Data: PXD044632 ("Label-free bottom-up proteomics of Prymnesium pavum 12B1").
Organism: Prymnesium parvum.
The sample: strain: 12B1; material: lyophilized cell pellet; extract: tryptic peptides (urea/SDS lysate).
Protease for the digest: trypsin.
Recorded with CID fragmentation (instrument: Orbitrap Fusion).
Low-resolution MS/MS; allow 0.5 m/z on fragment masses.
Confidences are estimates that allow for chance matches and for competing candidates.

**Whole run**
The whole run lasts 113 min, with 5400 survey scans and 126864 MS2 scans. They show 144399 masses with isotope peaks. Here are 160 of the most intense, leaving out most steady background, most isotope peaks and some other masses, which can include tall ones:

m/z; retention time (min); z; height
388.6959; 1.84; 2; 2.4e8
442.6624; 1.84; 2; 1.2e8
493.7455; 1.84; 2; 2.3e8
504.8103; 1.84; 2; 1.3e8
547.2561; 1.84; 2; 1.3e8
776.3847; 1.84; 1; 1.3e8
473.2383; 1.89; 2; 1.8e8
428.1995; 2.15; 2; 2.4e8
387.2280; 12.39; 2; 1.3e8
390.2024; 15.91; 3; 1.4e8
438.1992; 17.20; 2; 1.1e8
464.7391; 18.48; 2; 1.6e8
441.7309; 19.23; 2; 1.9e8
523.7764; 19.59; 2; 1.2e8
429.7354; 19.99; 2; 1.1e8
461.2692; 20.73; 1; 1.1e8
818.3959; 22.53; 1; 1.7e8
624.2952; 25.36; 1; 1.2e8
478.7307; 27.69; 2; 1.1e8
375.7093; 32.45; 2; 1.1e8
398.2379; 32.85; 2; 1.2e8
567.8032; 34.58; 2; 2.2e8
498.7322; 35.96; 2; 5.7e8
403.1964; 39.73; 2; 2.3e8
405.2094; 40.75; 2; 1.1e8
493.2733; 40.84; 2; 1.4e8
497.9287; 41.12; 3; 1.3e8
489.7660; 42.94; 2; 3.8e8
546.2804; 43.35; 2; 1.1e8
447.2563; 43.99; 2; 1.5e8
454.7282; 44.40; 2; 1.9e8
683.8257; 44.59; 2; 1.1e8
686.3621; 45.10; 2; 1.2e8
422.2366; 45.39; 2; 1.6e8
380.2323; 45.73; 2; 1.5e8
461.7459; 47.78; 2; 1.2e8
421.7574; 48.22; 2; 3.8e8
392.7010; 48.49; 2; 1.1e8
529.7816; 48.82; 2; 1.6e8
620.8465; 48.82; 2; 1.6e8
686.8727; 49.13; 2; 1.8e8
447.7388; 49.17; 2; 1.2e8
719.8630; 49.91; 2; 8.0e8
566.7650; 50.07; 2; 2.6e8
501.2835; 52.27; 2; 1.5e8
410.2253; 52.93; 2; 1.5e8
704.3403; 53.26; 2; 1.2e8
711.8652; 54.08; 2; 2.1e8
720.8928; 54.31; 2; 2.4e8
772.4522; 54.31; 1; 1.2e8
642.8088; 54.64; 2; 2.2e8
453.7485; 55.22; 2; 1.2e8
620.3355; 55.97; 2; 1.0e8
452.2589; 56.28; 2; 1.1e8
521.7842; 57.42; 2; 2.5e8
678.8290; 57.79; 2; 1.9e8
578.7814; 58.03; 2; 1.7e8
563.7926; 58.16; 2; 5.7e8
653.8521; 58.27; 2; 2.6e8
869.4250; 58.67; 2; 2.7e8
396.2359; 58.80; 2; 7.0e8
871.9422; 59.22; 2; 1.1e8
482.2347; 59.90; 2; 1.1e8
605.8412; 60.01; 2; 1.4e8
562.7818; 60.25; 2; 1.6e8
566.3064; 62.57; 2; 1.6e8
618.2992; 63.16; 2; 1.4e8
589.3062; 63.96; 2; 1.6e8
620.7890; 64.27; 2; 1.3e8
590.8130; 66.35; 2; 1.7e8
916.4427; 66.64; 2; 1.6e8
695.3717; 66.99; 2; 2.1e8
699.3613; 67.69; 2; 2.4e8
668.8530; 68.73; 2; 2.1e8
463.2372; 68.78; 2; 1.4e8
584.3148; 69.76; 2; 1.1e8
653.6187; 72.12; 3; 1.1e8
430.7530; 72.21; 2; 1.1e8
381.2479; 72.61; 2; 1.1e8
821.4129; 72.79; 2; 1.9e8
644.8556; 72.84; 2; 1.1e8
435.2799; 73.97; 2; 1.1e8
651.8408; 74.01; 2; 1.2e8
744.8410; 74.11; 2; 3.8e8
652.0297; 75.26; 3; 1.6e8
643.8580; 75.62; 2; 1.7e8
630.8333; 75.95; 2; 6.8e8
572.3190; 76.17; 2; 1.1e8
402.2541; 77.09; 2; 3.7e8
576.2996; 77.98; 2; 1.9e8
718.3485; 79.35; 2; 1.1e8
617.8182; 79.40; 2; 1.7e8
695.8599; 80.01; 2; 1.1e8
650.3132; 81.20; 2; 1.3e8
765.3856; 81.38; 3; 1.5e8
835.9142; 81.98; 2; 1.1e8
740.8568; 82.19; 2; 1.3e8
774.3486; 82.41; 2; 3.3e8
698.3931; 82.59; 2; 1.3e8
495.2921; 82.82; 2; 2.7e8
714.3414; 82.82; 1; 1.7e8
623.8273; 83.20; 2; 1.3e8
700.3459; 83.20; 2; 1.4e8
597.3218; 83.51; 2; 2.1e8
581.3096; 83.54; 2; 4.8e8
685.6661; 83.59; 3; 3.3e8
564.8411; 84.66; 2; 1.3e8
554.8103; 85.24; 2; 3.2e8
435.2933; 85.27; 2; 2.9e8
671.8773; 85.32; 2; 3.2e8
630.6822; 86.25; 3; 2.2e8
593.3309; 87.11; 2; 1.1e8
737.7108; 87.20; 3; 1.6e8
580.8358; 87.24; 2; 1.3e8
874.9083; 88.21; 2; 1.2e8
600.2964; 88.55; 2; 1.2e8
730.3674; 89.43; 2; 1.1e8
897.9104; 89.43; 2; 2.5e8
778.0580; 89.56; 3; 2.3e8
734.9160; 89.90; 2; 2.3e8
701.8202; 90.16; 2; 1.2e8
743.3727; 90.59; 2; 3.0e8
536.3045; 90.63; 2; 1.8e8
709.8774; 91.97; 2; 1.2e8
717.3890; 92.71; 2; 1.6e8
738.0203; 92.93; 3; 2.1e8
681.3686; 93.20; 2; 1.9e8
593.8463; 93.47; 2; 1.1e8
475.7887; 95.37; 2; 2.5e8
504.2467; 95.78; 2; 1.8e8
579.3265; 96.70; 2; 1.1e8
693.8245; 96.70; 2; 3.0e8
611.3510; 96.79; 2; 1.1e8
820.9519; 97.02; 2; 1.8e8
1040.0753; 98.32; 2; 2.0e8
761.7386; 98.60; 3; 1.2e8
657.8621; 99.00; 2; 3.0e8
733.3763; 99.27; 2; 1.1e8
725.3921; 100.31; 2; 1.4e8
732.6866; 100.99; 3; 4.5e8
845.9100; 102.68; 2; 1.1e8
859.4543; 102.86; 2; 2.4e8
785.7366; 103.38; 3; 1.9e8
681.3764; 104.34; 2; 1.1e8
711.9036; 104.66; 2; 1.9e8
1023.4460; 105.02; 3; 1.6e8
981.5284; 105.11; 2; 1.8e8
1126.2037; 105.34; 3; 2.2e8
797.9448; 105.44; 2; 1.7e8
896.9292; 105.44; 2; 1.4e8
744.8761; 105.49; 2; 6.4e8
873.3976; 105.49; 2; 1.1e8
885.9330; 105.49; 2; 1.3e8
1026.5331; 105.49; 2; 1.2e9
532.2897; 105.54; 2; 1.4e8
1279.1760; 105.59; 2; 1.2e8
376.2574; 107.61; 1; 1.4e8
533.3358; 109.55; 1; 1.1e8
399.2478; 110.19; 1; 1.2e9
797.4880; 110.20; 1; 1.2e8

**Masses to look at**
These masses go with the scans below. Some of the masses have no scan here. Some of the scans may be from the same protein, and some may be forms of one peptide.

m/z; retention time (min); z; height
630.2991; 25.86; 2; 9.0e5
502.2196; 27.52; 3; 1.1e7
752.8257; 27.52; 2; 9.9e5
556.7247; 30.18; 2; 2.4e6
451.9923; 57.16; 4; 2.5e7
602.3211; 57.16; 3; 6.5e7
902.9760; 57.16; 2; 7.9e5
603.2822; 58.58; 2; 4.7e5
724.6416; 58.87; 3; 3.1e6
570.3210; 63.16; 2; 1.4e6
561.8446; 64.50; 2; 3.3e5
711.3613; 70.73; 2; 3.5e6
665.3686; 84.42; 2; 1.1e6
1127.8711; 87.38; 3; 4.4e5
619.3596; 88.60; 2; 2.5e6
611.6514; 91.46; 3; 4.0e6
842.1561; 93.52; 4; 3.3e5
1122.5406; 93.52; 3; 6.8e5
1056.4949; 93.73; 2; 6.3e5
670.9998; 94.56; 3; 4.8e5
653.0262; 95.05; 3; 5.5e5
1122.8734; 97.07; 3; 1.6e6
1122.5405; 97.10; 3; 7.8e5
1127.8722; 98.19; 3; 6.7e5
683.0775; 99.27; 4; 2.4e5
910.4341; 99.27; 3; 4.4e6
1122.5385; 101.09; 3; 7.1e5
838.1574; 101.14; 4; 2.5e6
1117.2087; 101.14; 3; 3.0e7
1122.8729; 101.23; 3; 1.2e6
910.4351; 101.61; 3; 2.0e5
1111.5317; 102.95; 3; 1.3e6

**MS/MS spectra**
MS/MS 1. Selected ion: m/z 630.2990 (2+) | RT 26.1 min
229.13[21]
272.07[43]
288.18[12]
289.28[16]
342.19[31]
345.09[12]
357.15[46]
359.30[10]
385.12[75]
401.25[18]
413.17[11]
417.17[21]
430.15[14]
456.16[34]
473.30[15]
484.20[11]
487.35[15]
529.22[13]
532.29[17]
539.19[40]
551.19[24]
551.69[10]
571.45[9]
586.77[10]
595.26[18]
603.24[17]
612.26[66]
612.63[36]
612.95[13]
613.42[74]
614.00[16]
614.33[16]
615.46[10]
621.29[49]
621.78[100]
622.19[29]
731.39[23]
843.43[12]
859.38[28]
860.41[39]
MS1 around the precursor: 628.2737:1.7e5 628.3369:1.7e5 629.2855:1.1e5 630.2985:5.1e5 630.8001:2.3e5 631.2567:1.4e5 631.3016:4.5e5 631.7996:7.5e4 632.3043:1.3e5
Ion assignments: [(289.28, "y2"), (417.17, "y4"), (532.29, "y5"), (603.24, "y6"), (731.39, "y7"), (860.41, "y8"), (551.19, "y10++"), (272.07, "b3"), (529.22, "b5"), (843.43, "b8"), (342.19, "y3-H2O"), (621.29, "precursor-H2O++")]
Peptide call: ASLQEQADGANR (secure)

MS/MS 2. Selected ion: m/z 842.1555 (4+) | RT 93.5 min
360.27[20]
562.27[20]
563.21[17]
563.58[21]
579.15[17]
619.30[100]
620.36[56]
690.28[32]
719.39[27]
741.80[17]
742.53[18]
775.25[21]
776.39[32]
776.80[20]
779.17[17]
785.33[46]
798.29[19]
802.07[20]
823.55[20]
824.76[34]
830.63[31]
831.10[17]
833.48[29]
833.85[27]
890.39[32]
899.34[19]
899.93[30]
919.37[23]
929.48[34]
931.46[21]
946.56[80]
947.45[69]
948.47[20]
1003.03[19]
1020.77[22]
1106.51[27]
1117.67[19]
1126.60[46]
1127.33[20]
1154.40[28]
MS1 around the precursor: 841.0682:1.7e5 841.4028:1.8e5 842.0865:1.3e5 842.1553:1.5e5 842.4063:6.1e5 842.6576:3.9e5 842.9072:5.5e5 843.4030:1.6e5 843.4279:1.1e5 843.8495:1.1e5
Ion assignments: [(360.27, "y4"), (562.27, "y6"), (619.30, "y7"), (775.25, "y9"), (946.56, "y11"), (785.33, "y18++"), (929.48, "y21++"), (1126.60, "b10"), (690.28, "b13++"), (798.29, "b15++"), (899.34, "b17++"), (1154.40, "b23++"), (890.39, "b17-H2O++")]
Peptide call: TP[+15.9949]GHPEFGWTPGVESTTGPLGQGIGNGVGMAAAAK (outside chance) or TPGHPEFGWTP[+15.9949]GVESTTGPLGQGIGNGVGMAAAAK (outside chance)
These differ only in where the modification sits.

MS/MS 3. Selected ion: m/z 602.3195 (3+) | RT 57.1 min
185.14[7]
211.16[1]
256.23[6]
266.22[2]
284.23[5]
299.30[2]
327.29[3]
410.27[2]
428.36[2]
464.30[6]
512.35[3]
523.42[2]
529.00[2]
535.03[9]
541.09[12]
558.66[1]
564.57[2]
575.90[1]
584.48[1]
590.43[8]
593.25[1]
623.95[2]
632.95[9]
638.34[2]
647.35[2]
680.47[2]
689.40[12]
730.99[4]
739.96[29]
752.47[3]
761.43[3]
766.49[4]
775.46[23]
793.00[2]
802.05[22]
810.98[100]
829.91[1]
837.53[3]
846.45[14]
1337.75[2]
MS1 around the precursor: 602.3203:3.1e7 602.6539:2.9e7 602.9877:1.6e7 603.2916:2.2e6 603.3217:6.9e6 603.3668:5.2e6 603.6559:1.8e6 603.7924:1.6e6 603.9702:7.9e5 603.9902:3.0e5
Ion assignments: [(284.23, "y2"), (512.35, "y4"), (632.95, "y11++"), (689.40, "y12++"), (739.96, "y13++"), (775.46, "y14++"), (810.98, "y15++"), (541.09, "y15+++"), (185.14, "b2"), (256.23, "b3"), (327.29, "b4"), (428.36, "b5"), (647.35, "b13++"), (761.43, "b15++"), (730.99, "y13-H2O++"), (766.49, "y14-H2O++"), (802.05, "y15-H2O++"), (535.03, "y15-H2O+++"), (837.53, "y16-H2O++"), (410.27, "b5-H2O"), (752.47, "b15-H2O++"), (299.30, "a4"), (846.45, "y16++ or y7-NH3")]
Peptide call: LAAATLNTADHTIIDHK (secure)

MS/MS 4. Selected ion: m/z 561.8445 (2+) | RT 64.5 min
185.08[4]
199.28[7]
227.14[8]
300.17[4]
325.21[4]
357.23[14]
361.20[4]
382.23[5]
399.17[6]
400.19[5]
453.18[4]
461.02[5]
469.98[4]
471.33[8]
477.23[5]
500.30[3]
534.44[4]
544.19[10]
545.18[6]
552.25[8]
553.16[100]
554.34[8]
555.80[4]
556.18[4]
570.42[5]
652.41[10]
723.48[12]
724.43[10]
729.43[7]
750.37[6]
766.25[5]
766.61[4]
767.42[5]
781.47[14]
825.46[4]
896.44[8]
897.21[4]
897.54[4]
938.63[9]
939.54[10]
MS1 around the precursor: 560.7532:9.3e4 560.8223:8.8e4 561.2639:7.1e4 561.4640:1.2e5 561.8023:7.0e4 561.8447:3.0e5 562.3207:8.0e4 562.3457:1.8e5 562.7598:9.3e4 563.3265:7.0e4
Ion assignments: [(357.23, "y3"), (652.41, "y6"), (723.48, "y7"), (938.63, "y10"), (185.08, "b2"), (400.19, "b5"), (471.33, "b6"), (570.42, "b7"), (382.23, "b5-H2O"), (453.18, "b6-H2O"), (552.25, "b7-H2O"), (553.16, "precursor-H2O++")]
Peptide call: LAGGTAVPVPLK (probable)

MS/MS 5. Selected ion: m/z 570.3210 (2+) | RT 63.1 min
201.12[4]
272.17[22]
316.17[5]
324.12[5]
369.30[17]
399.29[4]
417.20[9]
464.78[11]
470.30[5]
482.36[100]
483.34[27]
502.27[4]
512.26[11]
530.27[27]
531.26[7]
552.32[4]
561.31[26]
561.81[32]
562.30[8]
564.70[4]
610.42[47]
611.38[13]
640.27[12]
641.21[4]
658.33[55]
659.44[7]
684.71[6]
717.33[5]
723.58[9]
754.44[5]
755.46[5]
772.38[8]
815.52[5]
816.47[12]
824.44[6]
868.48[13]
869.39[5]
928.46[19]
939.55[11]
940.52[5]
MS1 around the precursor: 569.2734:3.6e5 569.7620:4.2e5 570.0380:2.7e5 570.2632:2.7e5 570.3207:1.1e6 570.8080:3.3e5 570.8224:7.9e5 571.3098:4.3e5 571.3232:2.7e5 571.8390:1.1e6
Ion assignments: [(272.17, "y2"), (482.36, "y4"), (610.42, "y5"), (723.58, "y6"), (824.44, "y7"), (939.55, "y8"), (470.30, "y8++"), (201.12, "b2"), (316.17, "b3"), (417.20, "b4"), (530.27, "b5"), (658.33, "b6"), (755.46, "b7"), (868.48, "b8"), (399.29, "b4-H2O"), (512.26, "b5-H2O"), (640.27, "b6-H2O"), (502.27, "a5"), (561.81, "precursor-H2O++"), (483.34, "y4 M+1"), (531.26, "b5 M+1"), (611.38, "y5 M+1"), (641.21, "b6-H2O M+1"), (659.44, "b6 M+1"), (869.39, "b8 M+1"), (940.52, "y8 M+1")]
Peptide call: LSDTLQPLPR (secure)

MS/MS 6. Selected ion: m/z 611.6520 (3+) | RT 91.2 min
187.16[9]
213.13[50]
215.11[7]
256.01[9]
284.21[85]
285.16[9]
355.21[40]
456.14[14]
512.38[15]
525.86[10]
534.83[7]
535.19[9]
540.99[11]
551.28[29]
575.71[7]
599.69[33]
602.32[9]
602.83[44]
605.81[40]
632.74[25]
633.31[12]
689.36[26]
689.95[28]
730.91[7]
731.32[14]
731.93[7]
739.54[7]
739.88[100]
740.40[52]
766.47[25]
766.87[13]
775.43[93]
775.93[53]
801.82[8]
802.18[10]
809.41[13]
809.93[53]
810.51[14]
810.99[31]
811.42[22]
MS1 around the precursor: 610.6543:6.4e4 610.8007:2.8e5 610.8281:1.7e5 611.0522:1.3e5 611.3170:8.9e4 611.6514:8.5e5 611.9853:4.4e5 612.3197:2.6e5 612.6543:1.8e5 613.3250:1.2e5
Against scan 3, this peptide measures about 28.00 Da heavier. Recurring here: scan 3's y4, y11++, y12++, y13++ and y15+++. Shifted by that mass: scan 3's b2 to 213.13, b4 to 355.21, b5 to 456.14.
Ion assignments: [(512.38, "y4"), (575.71, "y10++"), (632.74, "y11++"), (689.36, "y12++"), (739.88, "y13++"), (540.99, "y15+++"), (213.13, "b2"), (355.21, "b4"), (456.14, "b5"), (730.91, "y13-H2O++"), (802.18, "y15-H2O++"), (551.28, "b6-H2O"), (284.21, "y2 or b3"), (775.43, "y14++ or b15++"), (605.81, "precursor-H2O+++")]
Peptide call: [+27.9949]-LAAATLNTADHTIIDHK (probable)

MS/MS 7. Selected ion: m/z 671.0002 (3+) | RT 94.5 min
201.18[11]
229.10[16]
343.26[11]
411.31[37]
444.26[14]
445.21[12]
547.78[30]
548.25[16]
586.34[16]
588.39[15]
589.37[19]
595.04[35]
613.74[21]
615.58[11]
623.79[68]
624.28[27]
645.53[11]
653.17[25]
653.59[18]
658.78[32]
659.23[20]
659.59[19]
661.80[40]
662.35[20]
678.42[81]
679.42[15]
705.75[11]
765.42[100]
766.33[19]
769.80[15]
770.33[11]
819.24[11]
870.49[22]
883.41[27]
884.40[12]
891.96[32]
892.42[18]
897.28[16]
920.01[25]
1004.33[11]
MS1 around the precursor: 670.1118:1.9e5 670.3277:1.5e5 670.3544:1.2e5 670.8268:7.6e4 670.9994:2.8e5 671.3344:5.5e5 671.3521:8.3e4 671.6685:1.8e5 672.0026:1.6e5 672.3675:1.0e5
Ion assignments: [(678.42, "y6"), (765.42, "y7"), (891.96, "y17++"), (595.04, "y17+++"), (229.10, "b2"), (1004.33, "b9"), (588.39, "b11++"), (623.79, "b12++"), (201.18, "a2"), (411.31, "a4"), (679.42, "y6 M+1"), (766.33, "y7 M+1")]
Peptide call: DLPLHAPMEGNASPFSSLK (probable)

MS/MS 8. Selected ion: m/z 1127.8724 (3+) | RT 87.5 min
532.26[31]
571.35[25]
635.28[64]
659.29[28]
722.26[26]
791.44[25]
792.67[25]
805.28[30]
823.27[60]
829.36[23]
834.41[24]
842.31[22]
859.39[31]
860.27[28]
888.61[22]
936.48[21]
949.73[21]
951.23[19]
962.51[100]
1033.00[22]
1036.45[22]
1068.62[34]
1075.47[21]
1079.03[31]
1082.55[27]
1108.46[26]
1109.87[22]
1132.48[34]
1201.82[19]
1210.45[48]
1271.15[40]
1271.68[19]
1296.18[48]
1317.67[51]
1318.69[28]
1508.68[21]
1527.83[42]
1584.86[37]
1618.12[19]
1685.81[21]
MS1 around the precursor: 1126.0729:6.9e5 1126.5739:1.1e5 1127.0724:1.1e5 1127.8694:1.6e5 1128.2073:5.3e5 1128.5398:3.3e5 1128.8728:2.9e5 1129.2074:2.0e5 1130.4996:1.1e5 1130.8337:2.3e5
Ion assignments: [(791.44, "y9"), (962.51, "y11"), (1075.47, "y12"), (1132.48, "y13"), (1317.67, "y15"), (659.29, "y15++"), (1527.83, "y17"), (1584.86, "y18"), (1685.81, "y19"), (1508.68, "b14"), (1033.00, "b20++"), (1210.45, "b24++"), (1296.18, "b26++"), (1618.12, "b34++"), (834.41, "y19-H2O++"), (1108.46, "b10-H2O"), (1201.82, "b24-H2O++"), (635.28, "b6 or y7"), (1318.69, "y15 M+1")]
Peptide call: TP[+15.9949]GHPEFGWTPGVESTTGPLGQGIGNGVGM[+15.9949]AAAAK (outside chance) or TPGHPEFGWTP[+15.9949]GVESTTGPLGQGIGNGVGM[+15.9949]AAAAK (outside chance)
These differ only in where the modification sits.

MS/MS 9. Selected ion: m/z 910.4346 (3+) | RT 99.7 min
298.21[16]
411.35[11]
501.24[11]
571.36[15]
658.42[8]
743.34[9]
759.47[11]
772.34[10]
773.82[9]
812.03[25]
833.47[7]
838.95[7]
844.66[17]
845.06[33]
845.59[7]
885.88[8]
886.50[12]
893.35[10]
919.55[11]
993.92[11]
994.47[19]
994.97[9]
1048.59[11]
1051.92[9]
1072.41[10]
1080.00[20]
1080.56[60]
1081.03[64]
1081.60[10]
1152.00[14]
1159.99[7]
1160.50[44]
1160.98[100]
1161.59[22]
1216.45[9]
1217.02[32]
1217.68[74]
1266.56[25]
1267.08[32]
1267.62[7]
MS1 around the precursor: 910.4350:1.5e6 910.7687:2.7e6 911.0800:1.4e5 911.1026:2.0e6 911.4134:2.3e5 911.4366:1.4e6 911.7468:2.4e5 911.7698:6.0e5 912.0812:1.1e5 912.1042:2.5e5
Ion assignments: [(759.47, "y7"), (885.88, "y17++"), (994.47, "y19++"), (1051.92, "y20++"), (1080.00, "y21++"), (1160.50, "y22++"), (773.82, "y22+++"), (1217.02, "y23++"), (1266.56, "y24++"), (844.66, "y24+++"), (298.21, "b3"), (411.35, "b4"), (571.36, "b5"), (743.34, "b7"), (772.34, "a8")]
Peptide call: VVVLC[+57.0215]GDGC[+57.0215]LQEGVANEAVAFAGHEK (probable)

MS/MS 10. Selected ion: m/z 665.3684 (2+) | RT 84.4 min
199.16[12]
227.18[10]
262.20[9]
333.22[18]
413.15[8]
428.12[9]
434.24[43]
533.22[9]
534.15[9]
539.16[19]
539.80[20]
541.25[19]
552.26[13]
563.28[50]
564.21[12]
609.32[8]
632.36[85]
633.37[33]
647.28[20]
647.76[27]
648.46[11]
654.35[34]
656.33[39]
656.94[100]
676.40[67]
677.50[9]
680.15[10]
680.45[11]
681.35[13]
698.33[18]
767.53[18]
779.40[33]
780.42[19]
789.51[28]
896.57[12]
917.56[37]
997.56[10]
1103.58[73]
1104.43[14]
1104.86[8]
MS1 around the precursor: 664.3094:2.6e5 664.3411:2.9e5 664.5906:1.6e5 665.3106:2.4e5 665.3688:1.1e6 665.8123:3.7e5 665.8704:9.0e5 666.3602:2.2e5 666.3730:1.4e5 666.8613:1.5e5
Ion assignments: [(333.22, "y3"), (434.24, "y4"), (563.28, "y5"), (676.40, "y6"), (789.51, "y7"), (917.56, "y8"), (1103.58, "y10"), (552.26, "y10++"), (609.32, "y11++"), (227.18, "b2"), (413.15, "b4"), (541.25, "b5"), (654.35, "b6"), (767.53, "b7"), (896.57, "b8"), (997.56, "b9"), (199.16, "a2"), (656.33, "precursor-H2O++"), (564.21, "y5 M+1"), (677.50, "y6 M+1"), (1104.43, "y10 M+1")]
Peptide call: LLGEQILETSAR (secure)

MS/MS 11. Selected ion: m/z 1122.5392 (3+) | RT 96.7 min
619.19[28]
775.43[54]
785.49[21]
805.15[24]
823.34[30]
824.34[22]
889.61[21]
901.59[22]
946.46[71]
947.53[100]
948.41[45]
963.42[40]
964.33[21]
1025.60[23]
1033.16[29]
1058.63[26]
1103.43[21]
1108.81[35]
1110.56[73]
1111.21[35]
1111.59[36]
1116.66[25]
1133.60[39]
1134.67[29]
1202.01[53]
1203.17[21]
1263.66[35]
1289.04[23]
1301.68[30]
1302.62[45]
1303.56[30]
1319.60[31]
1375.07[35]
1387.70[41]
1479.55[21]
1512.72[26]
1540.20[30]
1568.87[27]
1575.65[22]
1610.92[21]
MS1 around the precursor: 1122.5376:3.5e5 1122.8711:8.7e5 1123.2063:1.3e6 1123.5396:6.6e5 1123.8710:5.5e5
Ion assignments: [(775.43, "y9"), (946.46, "y11"), (1301.68, "y15"), (1568.87, "y18"), (823.34, "b8"), (1110.56, "b10"), (1033.16, "b20++"), (619.19, "b6 or y7")]
Peptide call: TPGHPEFGWTP[+15.9949]GVESTTGPLGQGIGNGVGMAAAAK (outside chance) or TP[+15.9949]GHPEFGWTPGVESTTGPLGQGIGNGVGMAAAAK (outside chance)
These differ only in where the modification sits.

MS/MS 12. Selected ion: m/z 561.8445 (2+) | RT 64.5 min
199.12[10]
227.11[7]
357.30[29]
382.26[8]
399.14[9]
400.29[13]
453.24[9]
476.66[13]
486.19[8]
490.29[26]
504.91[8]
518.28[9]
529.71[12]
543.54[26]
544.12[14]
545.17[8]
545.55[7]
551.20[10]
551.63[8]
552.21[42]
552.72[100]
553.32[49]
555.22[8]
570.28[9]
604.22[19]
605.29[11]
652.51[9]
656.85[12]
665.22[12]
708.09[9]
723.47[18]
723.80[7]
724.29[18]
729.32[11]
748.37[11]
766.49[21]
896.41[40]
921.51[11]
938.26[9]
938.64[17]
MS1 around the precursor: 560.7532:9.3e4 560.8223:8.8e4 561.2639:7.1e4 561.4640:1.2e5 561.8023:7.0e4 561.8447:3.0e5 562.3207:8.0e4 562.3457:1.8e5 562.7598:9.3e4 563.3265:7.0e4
The same precursor as scan 4 and at about the same time. The peaks in common include scan 4's b5, b7, y3, y6, y7 and y10.
Ion assignments: [(357.30, "y3"), (652.51, "y6"), (723.47, "y7"), (938.64, "y10"), (400.29, "b5"), (570.28, "b7"), (766.49, "b9"), (382.26, "b5-H2O"), (453.24, "b6-H2O"), (552.72, "precursor-H2O++")]
Peptide call: LAGGTAVPVPLK (secure)

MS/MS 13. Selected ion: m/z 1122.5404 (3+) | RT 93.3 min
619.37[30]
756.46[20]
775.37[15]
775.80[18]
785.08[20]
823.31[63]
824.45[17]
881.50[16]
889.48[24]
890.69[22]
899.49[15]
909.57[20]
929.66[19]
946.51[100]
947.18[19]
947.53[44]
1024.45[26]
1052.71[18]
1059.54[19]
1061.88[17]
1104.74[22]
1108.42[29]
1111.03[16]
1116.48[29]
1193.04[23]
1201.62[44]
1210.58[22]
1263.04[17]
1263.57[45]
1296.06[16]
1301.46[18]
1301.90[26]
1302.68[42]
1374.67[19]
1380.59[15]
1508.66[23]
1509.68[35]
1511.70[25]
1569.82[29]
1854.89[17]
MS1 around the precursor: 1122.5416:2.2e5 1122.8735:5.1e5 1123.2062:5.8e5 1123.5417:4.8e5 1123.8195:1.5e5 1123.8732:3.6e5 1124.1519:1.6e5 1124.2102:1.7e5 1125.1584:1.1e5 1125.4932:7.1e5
Ion assignments: [(619.37, "y7"), (775.37, "y9"), (889.48, "y10"), (946.51, "y11"), (1059.54, "y12"), (1511.70, "y17"), (756.46, "y17++"), (785.08, "y18++"), (929.66, "y21++"), (1508.66, "b14"), (899.49, "b17++"), (1854.89, "b18"), (1061.88, "b21++"), (1210.58, "b24++"), (1296.06, "b26++"), (1108.42, "b10-H2O"), (1052.71, "b21-H2O++"), (1201.62, "b24-H2O++")]
Peptide call: TP[+15.9949]GHPEFGWTPGVESTTGPLGQGIGNGVGMAAAAK (outside chance) or TPGHPEFGWTP[+15.9949]GVESTTGPLGQGIGNGVGMAAAAK (outside chance)
These differ only in where the modification sits.

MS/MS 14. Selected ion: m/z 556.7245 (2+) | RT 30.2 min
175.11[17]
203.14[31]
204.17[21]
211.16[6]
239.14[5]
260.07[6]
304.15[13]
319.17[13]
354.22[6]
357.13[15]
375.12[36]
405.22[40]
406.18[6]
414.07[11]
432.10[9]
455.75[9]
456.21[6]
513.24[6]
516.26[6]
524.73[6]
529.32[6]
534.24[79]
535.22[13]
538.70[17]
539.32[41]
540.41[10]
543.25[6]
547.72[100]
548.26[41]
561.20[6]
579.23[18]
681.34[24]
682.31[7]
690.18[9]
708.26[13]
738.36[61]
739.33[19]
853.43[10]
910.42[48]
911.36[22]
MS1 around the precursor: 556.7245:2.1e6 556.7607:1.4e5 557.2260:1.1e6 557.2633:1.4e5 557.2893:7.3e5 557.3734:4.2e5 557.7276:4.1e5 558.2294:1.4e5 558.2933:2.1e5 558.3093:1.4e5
Ion assignments: [(304.15, "y2"), (405.22, "y3"), (534.24, "y4"), (681.34, "y5"), (738.36, "y6"), (853.43, "y7"), (910.42, "y8"), (455.75, "y8++"), (513.24, "y9++"), (203.14, "b2"), (260.07, "b3"), (375.12, "b4"), (432.10, "b5"), (579.23, "b6"), (708.26, "b7"), (516.26, "y4-H2O"), (357.13, "b4-H2O"), (414.07, "b5-H2O"), (561.20, "b6-H2O"), (690.18, "b7-H2O"), (175.11, "y1 or a2"), (547.72, "precursor-H2O++"), (406.18, "y3 M+1"), (535.22, "y4 M+1"), (682.31, "y5 M+1"), (739.33, "y6 M+1"), (911.36, "y8 M+1")]
Peptide call: SDGDGFETER (secure)

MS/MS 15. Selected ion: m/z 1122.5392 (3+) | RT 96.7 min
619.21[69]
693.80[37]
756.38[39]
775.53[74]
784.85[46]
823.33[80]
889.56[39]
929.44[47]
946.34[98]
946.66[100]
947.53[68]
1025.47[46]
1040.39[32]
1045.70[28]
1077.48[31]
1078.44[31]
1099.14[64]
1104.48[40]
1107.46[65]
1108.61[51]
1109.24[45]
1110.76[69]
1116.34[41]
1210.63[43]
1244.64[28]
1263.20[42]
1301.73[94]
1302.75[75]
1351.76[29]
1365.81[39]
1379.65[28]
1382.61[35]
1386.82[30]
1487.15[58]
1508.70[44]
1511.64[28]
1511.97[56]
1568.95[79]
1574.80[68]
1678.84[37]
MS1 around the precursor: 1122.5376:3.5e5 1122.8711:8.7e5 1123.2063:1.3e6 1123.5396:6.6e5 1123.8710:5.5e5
Ion assignments: [(775.53, "y9"), (889.56, "y10"), (946.66, "y11"), (1244.64, "y14"), (1301.73, "y15"), (1511.97, "y17"), (756.38, "y17++"), (1568.95, "y18"), (784.85, "y18++"), (929.44, "y21++"), (1487.15, "y31++"), (823.33, "b8"), (1379.65, "b13"), (1508.70, "b14"), (1210.63, "b24++"), (1574.80, "b33++"), (1678.84, "b16-H2O"), (1351.76, "a13"), (619.21, "y7 or b6"), (947.53, "y11 M+1"), (1302.75, "y15 M+1")]
Peptide call: TPGHPEFGWTP[+15.9949]GVESTTGPLGQGIGNGVGMAAAAK (outside chance) or TP[+15.9949]GHPEFGWTPGVESTTGPLGQGIGNGVGMAAAAK (outside chance)
These differ only in where the modification sits.

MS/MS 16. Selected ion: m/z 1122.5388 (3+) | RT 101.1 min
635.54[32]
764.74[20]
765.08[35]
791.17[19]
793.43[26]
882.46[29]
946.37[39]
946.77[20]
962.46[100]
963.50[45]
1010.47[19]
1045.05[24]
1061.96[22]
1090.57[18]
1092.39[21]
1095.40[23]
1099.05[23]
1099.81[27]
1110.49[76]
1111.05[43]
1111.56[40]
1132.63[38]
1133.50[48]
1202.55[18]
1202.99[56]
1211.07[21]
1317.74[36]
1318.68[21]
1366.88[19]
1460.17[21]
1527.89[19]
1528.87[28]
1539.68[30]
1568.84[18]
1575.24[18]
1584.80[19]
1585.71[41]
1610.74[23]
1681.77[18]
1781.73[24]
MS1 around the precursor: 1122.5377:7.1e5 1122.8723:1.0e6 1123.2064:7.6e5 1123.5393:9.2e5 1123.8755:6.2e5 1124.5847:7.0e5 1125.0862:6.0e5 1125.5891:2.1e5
Ion assignments: [(962.46, "y11"), (1132.63, "y13"), (1317.74, "y15"), (1527.89, "y17"), (764.74, "y17++"), (1584.80, "y18"), (1110.49, "b10"), (1781.73, "b17"), (1202.99, "b24++"), (1539.68, "b32++"), (1610.74, "b34++"), (882.46, "b17-H2O++"), (1575.24, "b33++ or y33-H2O++"), (963.50, "y11 M+1"), (1318.68, "y15 M+1")]
Peptide call: TPGHPEFGWTPGVESTTGPLGQGIGNGVGM[+15.9949]AAAAK (probable)

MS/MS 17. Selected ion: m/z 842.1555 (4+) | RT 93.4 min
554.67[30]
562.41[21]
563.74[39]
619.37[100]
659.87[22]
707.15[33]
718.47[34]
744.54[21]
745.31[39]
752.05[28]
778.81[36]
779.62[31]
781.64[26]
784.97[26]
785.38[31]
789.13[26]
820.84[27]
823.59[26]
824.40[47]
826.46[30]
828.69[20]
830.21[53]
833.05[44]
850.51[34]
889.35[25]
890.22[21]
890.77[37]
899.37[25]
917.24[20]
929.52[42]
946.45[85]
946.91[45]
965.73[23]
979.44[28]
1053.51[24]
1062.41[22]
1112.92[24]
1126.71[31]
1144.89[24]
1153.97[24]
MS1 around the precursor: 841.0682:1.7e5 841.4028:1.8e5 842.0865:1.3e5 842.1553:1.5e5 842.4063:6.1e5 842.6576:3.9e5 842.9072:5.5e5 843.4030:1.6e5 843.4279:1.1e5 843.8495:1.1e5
Ion assignments: [(562.41, "y6"), (619.37, "y7"), (718.47, "y8"), (889.35, "y10"), (946.45, "y11"), (785.38, "y18++"), (929.52, "y21++"), (1126.71, "b10"), (563.74, "b10++"), (899.37, "b17++"), (1153.97, "b23++")]
Peptide call: TP[+15.9949]GHPEFGWTPGVESTTGPLGQGIGNGVGMAAAAK (outside chance) or TPGHPEFGWTP[+15.9949]GVESTTGPLGQGIGNGVGMAAAAK (outside chance)
These differ only in where the modification sits.

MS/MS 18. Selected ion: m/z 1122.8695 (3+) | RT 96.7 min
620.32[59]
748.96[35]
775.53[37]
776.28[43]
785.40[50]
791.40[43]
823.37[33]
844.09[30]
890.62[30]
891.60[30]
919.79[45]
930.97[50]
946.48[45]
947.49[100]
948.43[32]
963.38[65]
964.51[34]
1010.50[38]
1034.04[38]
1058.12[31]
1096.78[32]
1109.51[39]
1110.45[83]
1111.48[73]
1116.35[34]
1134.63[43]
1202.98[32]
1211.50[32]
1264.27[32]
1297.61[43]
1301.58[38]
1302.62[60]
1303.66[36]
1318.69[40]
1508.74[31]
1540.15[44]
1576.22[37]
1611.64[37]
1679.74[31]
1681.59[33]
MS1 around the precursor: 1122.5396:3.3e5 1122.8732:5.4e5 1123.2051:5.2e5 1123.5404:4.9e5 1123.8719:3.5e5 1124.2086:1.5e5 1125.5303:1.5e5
Ion assignments: [(775.53, "y9"), (890.62, "y10"), (947.49, "y11"), (1302.62, "y15"), (785.40, "y18++"), (1301.58, "y28++"), (823.37, "b8"), (1110.45, "b10"), (1508.74, "b14"), (1540.15, "b32++"), (948.43, "y11 M+1"), (1111.48, "b10 M+1"), (1303.66, "y15 M+1")]
Peptide call: TPGHPEFGWTP[+15.9949]GVESTTGPLGQGIGN[+0.9840]GVGMAAAAK (uncertain) or TPGHPEFGWTPGVESTTGPLGQGIGN[+0.9840]GVGM[+15.9949]AAAAK (outside chance)
These differ only in where the modification sits.

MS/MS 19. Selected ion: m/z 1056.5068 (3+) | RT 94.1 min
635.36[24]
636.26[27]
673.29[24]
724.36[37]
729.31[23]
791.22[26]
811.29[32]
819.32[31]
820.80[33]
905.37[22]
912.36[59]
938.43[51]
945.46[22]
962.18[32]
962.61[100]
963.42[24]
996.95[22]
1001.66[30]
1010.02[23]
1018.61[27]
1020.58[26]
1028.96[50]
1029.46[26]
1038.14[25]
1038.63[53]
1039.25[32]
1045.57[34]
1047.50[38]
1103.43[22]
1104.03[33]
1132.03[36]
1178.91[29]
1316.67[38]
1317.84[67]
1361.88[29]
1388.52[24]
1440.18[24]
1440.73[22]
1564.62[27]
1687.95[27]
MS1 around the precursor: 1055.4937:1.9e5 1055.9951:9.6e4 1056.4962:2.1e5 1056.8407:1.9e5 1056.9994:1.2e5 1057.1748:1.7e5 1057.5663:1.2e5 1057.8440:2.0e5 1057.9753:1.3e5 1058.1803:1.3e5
Against scan 16, the neutral mass is about 198.10 Da lighter. Recurring here: that scan's y11 and y15. Moved by the same mass, divided by the ion's charge: scan 16's b10 to 912.36 (b8 here), b24++ to 1104.03 (b22++ here), b32++ to 1440.18 (b30++ here).
Ion assignments: [(635.36, "y7"), (791.22, "y9"), (905.37, "y10"), (962.61, "y11"), (1317.84, "y15"), (1178.91, "y26++"), (811.29, "b7"), (912.36, "b8"), (820.80, "b16++"), (1018.61, "b20++"), (1104.03, "b22++"), (1132.03, "b23++"), (1440.18, "b30++"), (1038.14, "b21-H2O++"), (945.46, "y11-NH3 or b19-H2O++"), (963.42, "y11 M+1")]
Peptide call: GHPEFGWTPGVESTTGPLGQGIGNGVGM[+15.9949]AAAAK (probable)

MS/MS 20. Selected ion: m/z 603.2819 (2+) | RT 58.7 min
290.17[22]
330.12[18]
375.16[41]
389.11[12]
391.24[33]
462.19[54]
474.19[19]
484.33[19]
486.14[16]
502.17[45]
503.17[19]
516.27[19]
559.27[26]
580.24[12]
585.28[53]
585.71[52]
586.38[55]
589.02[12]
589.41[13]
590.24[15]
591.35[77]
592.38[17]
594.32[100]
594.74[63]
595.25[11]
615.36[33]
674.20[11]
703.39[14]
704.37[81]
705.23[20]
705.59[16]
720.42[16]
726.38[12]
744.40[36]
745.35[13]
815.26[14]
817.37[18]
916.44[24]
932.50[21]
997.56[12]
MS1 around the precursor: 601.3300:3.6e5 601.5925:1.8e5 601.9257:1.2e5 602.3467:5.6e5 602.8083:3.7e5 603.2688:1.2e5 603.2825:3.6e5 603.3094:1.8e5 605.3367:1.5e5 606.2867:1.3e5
Ion assignments: [(290.17, "y2"), (391.24, "y3"), (462.19, "y4"), (591.35, "y5"), (704.37, "y6"), (817.37, "y7"), (389.11, "b4"), (502.17, "b5"), (615.36, "b6"), (744.40, "b7"), (815.26, "b8"), (916.44, "b9"), (726.38, "b7-H2O"), (474.19, "a5"), (594.32, "precursor-H2O++"), (503.17, "b5 M+1"), (592.38, "y5 M+1"), (705.23, "y6 M+1"), (745.35, "b7 M+1")]
Peptide call: GDDTLLEATDR (secure)

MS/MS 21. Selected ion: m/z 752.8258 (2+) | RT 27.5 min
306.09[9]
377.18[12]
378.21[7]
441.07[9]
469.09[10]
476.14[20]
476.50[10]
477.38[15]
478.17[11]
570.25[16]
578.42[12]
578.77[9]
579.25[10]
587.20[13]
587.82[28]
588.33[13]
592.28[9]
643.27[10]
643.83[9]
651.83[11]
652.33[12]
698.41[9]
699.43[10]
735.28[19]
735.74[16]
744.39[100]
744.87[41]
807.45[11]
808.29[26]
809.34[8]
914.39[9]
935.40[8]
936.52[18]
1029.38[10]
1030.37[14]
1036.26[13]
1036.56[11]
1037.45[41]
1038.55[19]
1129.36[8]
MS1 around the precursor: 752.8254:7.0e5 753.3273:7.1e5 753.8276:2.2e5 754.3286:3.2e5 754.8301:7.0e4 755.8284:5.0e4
Ion assignments: [(306.09, "y2"), (377.18, "y3"), (476.14, "y4"), (807.45, "y7"), (935.40, "y8"), (1036.26, "y9"), (587.20, "y10++"), (651.83, "y11++"), (469.09, "b4"), (570.25, "b5"), (698.41, "b6"), (914.39, "b8"), (1029.38, "b9"), (441.07, "a4")]
Peptide call: MAEHTQSEDVAMR (secure)

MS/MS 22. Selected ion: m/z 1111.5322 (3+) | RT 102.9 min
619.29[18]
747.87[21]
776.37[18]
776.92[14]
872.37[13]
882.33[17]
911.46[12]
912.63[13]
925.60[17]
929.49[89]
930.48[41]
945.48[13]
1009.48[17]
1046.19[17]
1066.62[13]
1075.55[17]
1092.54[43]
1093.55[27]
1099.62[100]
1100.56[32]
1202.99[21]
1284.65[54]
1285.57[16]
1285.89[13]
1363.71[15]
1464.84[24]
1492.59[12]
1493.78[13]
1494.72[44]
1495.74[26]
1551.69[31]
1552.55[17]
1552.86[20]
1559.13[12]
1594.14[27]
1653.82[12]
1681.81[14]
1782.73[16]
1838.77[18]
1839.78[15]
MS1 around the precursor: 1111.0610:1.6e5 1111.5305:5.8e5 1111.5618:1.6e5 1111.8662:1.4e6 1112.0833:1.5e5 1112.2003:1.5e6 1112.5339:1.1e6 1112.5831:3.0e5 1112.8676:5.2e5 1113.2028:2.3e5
Ion assignments: [(872.37, "y10"), (929.49, "y11"), (1099.62, "y13"), (1284.65, "y15"), (1494.72, "y17"), (747.87, "y17++"), (776.37, "y18++"), (1009.48, "b9"), (1363.71, "b13"), (1492.59, "b14"), (1838.77, "b18"), (1202.99, "b24++"), (1594.14, "b34++"), (1092.54, "b10-H2O"), (882.33, "b17-H2O++"), (619.29, "y7 or b6"), (1551.69, "y18 or a15"), (930.48, "y11 M+1"), (1093.55, "b10-H2O M+1"), (1100.56, "y13 M+1"), (1285.57, "y15 M+1"), (1493.78, "b14 M+1"), (1495.74, "y17 M+1"), (1839.78, "b18 M+1")]
Peptide call: TPGHPEFGWTPGVESTTGPLGQGIGN[-17.0265]GVGMAAAAK (outside chance)

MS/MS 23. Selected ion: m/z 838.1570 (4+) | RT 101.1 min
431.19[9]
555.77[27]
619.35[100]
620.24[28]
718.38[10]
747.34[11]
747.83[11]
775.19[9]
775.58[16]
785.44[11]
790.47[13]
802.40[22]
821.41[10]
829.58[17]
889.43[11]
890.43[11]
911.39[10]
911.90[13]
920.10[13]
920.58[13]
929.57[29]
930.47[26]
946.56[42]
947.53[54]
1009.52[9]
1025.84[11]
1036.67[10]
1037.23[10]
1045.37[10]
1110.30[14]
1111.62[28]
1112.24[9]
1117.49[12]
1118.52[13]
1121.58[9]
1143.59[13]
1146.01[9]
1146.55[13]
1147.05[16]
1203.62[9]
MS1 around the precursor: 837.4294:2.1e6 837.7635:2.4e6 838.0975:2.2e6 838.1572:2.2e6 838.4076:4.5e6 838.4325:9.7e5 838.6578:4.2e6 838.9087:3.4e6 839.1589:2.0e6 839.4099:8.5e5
Ion assignments: [(431.19, "y5"), (718.38, "y8"), (775.58, "y9"), (889.43, "y10"), (946.56, "y11"), (1009.52, "b9"), (555.77, "b10++"), (790.47, "b15++"), (920.10, "b18++"), (1117.49, "b22++"), (1146.01, "b23++"), (619.35, "y7 or b6"), (929.57, "y21++ or y11-NH3")]
Peptide call: TPGHPEFGWTPGVESTTGPLGQGIGNGVGMAAAAK (probable)

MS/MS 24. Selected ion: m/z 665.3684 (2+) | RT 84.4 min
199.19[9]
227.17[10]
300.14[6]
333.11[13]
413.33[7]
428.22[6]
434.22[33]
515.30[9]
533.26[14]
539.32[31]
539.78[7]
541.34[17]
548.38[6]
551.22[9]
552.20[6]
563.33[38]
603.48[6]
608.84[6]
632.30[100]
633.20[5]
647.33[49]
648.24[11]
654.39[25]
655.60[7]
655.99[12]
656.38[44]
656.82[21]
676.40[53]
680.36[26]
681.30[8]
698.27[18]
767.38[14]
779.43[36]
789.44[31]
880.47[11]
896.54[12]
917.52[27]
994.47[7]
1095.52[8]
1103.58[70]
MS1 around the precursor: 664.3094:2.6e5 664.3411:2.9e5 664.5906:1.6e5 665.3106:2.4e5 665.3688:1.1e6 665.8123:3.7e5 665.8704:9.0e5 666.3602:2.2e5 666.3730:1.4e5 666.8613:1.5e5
Same precursor as scan 10 and at about the same time. Shared peaks include scan 10's y3, y4, y5, y6, y7, y8, y10 and y11++.
Ion assignments: [(333.11, "y3"), (434.22, "y4"), (563.33, "y5"), (676.40, "y6"), (789.44, "y7"), (917.52, "y8"), (1103.58, "y10"), (608.84, "y11++"), (227.17, "b2"), (413.33, "b4"), (541.34, "b5"), (654.39, "b6"), (767.38, "b7"), (896.54, "b8"), (199.19, "a2"), (656.38, "precursor-H2O++")]
Peptide call: LLGEQILETSAR (secure)

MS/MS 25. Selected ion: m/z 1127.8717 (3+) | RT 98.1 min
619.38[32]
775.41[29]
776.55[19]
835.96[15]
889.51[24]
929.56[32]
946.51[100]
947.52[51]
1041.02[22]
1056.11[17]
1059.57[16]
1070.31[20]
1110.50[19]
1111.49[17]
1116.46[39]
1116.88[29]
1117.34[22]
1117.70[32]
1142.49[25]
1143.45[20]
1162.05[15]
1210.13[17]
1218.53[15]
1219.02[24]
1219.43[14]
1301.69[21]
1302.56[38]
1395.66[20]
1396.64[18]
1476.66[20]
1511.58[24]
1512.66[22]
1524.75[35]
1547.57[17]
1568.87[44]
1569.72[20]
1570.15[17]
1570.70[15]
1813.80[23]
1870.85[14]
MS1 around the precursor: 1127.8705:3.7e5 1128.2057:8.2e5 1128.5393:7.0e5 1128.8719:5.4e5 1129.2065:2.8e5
Ion assignments: [(619.38, "y7"), (775.41, "y9"), (889.51, "y10"), (946.51, "y11"), (1059.57, "y12"), (1116.46, "y13"), (1301.69, "y15"), (1568.87, "y18"), (929.56, "y21++"), (1142.49, "b10"), (1395.66, "b13"), (1524.75, "b14"), (1813.80, "b17"), (1870.85, "b18"), (1041.02, "b20++"), (1162.05, "b23++"), (1219.02, "b24++"), (1476.66, "b30++"), (1511.58, "b31++"), (1547.57, "b32++"), (776.55, "y9 M+1"), (947.52, "y11 M+1"), (1143.45, "b10 M+1"), (1396.64, "b13 M+1"), (1569.72, "y18 M+1")]
Peptide call: TPGHPEFGW[+31.9898]TPGVESTTGPLGQGIGNGVGMAAAAK (outside chance)

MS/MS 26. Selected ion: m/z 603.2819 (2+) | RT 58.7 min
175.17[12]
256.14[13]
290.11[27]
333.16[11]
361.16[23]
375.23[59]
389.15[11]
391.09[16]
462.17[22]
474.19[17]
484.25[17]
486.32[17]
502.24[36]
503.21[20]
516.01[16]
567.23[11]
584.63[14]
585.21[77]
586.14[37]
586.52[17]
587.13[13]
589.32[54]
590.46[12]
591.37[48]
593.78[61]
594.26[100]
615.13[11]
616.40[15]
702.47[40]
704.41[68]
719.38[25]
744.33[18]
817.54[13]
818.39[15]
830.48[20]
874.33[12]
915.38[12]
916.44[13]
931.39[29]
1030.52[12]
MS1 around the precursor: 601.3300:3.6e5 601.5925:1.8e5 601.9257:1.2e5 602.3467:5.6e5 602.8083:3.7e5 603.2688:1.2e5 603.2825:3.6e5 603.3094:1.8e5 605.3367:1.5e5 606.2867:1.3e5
Same precursor as scan 20 and at about the same time. Shared peaks include scan 20's b7, b9, y2, y3, y4, y5, y6 and y7.
Ion assignments: [(175.17, "y1"), (290.11, "y2"), (391.09, "y3"), (462.17, "y4"), (591.37, "y5"), (704.41, "y6"), (817.54, "y7"), (389.15, "b4"), (502.24, "b5"), (615.13, "b6"), (744.33, "b7"), (916.44, "b9"), (484.25, "b5-H2O"), (361.16, "a4"), (474.19, "a5"), (594.26, "precursor-H2O++")]
Peptide call: GDDTLLEATDR (secure)

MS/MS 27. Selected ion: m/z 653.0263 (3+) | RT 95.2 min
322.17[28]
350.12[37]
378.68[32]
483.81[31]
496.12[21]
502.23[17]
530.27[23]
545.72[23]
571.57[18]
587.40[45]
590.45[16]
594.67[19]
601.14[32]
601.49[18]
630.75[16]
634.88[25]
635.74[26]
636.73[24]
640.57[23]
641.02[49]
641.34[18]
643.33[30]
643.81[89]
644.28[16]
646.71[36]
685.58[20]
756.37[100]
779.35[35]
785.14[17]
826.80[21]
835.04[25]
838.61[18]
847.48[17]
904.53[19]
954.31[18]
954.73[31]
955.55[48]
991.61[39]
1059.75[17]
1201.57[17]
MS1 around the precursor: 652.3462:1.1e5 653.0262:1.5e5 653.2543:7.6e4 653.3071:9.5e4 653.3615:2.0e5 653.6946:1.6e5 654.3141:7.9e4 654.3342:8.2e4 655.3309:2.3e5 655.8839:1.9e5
Ion assignments: [(530.27, "y4"), (756.37, "y6"), (378.68, "y6++"), (483.81, "y8++"), (904.53, "b9"), (991.61, "b10"), (496.12, "b10++"), (1201.57, "b12"), (601.14, "b12++"), (779.35, "b15++"), (641.02, "b13-H2O++")]
Peptide call: VASHPIGLESPLPEELLR (probable)

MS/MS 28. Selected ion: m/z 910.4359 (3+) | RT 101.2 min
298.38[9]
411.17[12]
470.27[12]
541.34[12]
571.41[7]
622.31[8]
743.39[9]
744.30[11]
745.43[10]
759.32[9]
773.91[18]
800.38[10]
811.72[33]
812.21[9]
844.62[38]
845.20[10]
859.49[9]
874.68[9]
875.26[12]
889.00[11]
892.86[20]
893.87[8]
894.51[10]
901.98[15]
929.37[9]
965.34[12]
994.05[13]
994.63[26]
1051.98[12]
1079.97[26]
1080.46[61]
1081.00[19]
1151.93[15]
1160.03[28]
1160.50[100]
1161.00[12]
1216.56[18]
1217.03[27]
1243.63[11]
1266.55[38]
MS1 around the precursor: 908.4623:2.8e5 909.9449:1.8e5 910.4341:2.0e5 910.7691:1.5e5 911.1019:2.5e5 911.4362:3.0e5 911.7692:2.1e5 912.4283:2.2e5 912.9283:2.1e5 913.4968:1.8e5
The same precursor as scan 9, but 2 min later. The peaks in common include that scan's y19++, y20++, y21++, y22++, y22+++, y23++, y24++ and y24+++.
Ion assignments: [(470.27, "y4"), (541.34, "y5"), (759.32, "y7"), (929.37, "y9"), (1243.63, "y12"), (622.31, "y12++"), (965.34, "y18++"), (994.05, "y19++"), (1051.98, "y20++"), (1080.46, "y21++"), (1160.50, "y22++"), (773.91, "y22+++"), (1217.03, "y23++"), (811.72, "y23+++"), (1266.55, "y24++"), (844.62, "y24+++"), (298.38, "b3"), (411.17, "b4"), (571.41, "b5"), (743.39, "b7"), (800.38, "b8"), (744.30, "b14++")]
Peptide call: VVVLC[+57.0215]GDGC[+57.0215]LQEGVANEAVAFAGHEK (probable)

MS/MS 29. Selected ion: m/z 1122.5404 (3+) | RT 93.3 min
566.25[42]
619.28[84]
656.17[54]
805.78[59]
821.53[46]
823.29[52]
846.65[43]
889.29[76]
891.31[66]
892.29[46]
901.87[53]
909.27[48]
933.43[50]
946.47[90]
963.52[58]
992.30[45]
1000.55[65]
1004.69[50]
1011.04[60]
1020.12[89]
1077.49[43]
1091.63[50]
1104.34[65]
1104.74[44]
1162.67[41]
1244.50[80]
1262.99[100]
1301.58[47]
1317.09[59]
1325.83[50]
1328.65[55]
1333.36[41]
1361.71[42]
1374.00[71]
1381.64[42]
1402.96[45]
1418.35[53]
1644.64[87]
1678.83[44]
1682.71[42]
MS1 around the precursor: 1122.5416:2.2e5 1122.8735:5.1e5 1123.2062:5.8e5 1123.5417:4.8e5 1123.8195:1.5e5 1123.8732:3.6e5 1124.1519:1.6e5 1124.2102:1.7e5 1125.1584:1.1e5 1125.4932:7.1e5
Ion assignments: [(619.28, "y7"), (889.29, "y10"), (946.47, "y11"), (1244.50, "y14"), (1301.58, "y15"), (1374.00, "b28++"), (1402.96, "b29++")]
Peptide call: TP[+15.9949]GHPEFGWTPGVESTTGPLGQGIGNGVGMAAAAK (outside chance) or TPGHPEFGWTP[+15.9949]GVESTTGPLGQGIGNGVGMAAAAK (outside chance)
These differ only in where the modification sits.

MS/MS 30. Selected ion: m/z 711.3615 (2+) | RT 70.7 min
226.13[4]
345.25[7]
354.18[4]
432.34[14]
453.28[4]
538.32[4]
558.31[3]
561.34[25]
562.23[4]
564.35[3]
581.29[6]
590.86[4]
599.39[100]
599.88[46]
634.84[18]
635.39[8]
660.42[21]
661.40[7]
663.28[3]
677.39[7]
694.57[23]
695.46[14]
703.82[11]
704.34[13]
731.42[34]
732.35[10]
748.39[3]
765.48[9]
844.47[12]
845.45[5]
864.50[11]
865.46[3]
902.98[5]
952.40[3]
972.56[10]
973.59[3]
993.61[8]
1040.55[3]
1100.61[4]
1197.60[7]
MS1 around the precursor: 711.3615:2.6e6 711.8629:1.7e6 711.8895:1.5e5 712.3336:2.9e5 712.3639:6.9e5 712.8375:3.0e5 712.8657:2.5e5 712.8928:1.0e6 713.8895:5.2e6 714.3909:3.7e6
Ion assignments: none
Peptide call: no reliable match

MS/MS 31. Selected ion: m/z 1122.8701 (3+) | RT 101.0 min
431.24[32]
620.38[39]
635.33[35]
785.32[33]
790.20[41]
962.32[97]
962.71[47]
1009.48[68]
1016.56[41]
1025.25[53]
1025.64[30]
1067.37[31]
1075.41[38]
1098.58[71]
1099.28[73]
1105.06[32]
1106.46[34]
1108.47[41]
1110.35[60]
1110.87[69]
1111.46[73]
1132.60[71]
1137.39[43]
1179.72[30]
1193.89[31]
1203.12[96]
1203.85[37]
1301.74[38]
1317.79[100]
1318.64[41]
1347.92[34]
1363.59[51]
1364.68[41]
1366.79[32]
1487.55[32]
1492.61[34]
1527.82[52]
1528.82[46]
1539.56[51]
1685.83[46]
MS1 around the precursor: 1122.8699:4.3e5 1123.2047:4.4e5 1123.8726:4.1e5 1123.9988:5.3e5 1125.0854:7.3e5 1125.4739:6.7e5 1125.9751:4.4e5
Compared with scan 16, this peptide measures about 0.99 Da heavier. The peaks in common include scan 16's b10, b24++, b32++, y11 and y13.
Ion assignments: [(431.24, "y5"), (635.33, "y7"), (962.32, "y11"), (1075.41, "y12"), (1132.60, "y13"), (1179.72, "y26++"), (1487.55, "y31++"), (1009.48, "b9"), (1110.35, "b10"), (1363.59, "b13"), (1492.61, "b14"), (1025.25, "b20++"), (1203.12, "b24++"), (1366.79, "b28++"), (1539.56, "b32++"), (1364.68, "b13 M+1")]
Peptide call: TPGHPEFGWTPGVESTTGPLGQ[+0.9840]GIGNGVGM[+15.9949]AAAAK (favoured)

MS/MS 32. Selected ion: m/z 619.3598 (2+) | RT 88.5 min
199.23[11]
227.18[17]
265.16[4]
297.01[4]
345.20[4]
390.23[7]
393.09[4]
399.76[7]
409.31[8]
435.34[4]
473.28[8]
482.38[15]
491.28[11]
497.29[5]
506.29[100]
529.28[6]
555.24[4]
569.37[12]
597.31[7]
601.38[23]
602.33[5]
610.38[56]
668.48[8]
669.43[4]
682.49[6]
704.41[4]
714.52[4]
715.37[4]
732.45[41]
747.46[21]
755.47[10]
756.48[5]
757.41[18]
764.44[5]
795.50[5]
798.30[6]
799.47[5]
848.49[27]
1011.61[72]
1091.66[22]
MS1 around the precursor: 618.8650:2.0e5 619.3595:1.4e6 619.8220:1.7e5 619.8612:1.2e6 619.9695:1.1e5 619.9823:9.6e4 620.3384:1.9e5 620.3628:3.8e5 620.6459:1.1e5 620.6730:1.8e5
Ion assignments: [(409.31, "y3"), (506.29, "y4"), (747.46, "y6"), (848.49, "y7"), (1011.61, "y8"), (227.18, "b2"), (390.23, "b3"), (491.28, "b4"), (732.45, "b6"), (1091.66, "b9"), (497.29, "y8-H2O++"), (473.28, "b4-H2O"), (601.38, "b5-H2O"), (714.52, "b6-H2O"), (199.23, "a2"), (704.41, "a6"), (610.38, "precursor-H2O++")]
Peptide call: LLYTQLPYVK (secure)

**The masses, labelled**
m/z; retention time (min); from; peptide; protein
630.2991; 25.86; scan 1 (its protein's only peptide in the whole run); ASLQEQADGANR; SAM-dependent MTase RsmB/NOP-type domain-containing protein (A0AB34JZP9) (rests on one peptide)
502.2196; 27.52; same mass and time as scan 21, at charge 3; MAEHTQSEDVAMR; Transketolase (A0AB34K965)
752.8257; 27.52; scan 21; MAEHTQSEDVAMR; Transketolase (A0AB34K965)
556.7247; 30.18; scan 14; SDGDGFETER; non-specific serine/threonine protein kinase (A0AB34J0D7)
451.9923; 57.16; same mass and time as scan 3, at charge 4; LAAATLNTADHTIIDHK; Transketolase (A0AB34K965)
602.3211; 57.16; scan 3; LAAATLNTADHTIIDHK; Transketolase (A0AB34K965)
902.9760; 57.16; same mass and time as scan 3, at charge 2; LAAATLNTADHTIIDHK; Transketolase (A0AB34K965)
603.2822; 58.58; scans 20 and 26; GDDTLLEATDR; Aminotransferase class I/classII large domain-containing protein (A0AB34JGI8)
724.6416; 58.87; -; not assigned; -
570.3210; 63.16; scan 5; LSDTLQPLPR; Digalactosyldiacylglycerol synthase (A0AB34IRU8)
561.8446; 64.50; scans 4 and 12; LAGGTAVPVPLK; Aminotransferase class I/classII large domain-containing protein (A0AB34JGI8)
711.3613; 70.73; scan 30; not assigned; -
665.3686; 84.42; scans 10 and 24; LLGEQILETSAR; AB hydrolase-1 domain-containing protein (A0AB34JRC2)
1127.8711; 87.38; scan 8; TP[+15.9949]GHPEFGWTPGVESTTGPLGQGIGNGVGM[+15.9949]AAAAK (only a guess); Transketolase (A0AB34K965), if the peptide is right
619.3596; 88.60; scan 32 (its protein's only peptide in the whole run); LLYTQLPYVK; Rubisco accumulation factor 1 C-terminal domain-containing protein (A0AB34J3R0) (rests on one peptide)
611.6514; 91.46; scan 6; [+27.9949]-LAAATLNTADHTIIDHK; Transketolase (A0AB34K965)
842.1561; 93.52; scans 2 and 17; TP[+15.9949]GHPEFGWTPGVESTTGPLGQGIGNGVGMAAAAK (only a guess); Transketolase (A0AB34K965), if the peptide is right
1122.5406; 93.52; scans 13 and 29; TP[+15.9949]GHPEFGWTPGVESTTGPLGQGIGNGVGMAAAAK (only a guess); Transketolase (A0AB34K965), if the peptide is right
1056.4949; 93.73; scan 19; GHPEFGWTPGVESTTGPLGQGIGNGVGM[+15.9949]AAAAK; Transketolase (A0AB34K965)
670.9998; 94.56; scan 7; DLPLHAPMEGNASPFSSLK; AB hydrolase-1 domain-containing protein (A0AB34JRC2)
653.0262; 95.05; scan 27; VASHPIGLESPLPEELLR; AB hydrolase-1 domain-containing protein (A0AB34JRC2)
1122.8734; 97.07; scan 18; TPGHPEFGWTP[+15.9949]GVESTTGPLGQGIGN[+0.9840]GVGMAAAAK (only a guess); Transketolase (A0AB34K965), if the peptide is right
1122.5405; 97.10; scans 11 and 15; TPGHPEFGWTP[+15.9949]GVESTTGPLGQGIGNGVGMAAAAK (only a guess); Transketolase (A0AB34K965), if the peptide is right
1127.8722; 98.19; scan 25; TPGHPEFGW[+31.9898]TPGVESTTGPLGQGIGNGVGMAAAAK (only a guess); Transketolase (A0AB34K965), if the peptide is right
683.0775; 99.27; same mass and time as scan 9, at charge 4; VVVLC[+57.0215]GDGC[+57.0215]LQEGVANEAVAFAGHEK; Transketolase (A0AB34K965)
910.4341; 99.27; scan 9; VVVLC[+57.0215]GDGC[+57.0215]LQEGVANEAVAFAGHEK; Transketolase (A0AB34K965)
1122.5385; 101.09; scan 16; TPGHPEFGWTPGVESTTGPLGQGIGNGVGM[+15.9949]AAAAK; Transketolase (A0AB34K965)
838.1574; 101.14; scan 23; TPGHPEFGWTPGVESTTGPLGQGIGNGVGMAAAAK; Transketolase (A0AB34K965)
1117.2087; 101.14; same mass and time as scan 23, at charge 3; TPGHPEFGWTPGVESTTGPLGQGIGNGVGMAAAAK; Transketolase (A0AB34K965)
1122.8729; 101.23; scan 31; TPGHPEFGWTPGVESTTGPLGQ[+0.9840]GIGNGVGM[+15.9949]AAAAK (uncertain); Transketolase (A0AB34K965), if the peptide is right
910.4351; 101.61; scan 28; VVVLC[+57.0215]GDGC[+57.0215]LQEGVANEAVAFAGHEK; Transketolase (A0AB34K965)
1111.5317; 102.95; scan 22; TPGHPEFGWTPGVESTTGPLGQGIGN[-17.0265]GVGMAAAAK (only a guess); Transketolase (A0AB34K965), if the peptide is right

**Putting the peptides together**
- Scans 3, 6, 9, 16, 19, 21, 23 and 28: 5 peptides of Transketolase (AB1Y20_001619, A0AB34K965). These scans cover residues 143-220 and 238-250 of its 697 residues. Scans 2, 8, 11, 13, 15, 17, 18, 22, 25, 29 and 31 may belong here too.
- Scans 4, 12, 20 and 26: 2 peptides of Aminotransferase class I/classII large domain-containing protein (AB1Y20_022311, A0AB34JGI8). These scans cover residues 181-192 and 450-460 of its 475 residues.
- Scans 7, 10, 24 and 27: 3 peptides of AB hydrolase-1 domain-containing protein (AB1Y20_018301, A0AB34JRC2). These scans cover residues 99-116, 182-193 and 288-306 of its 683 residues.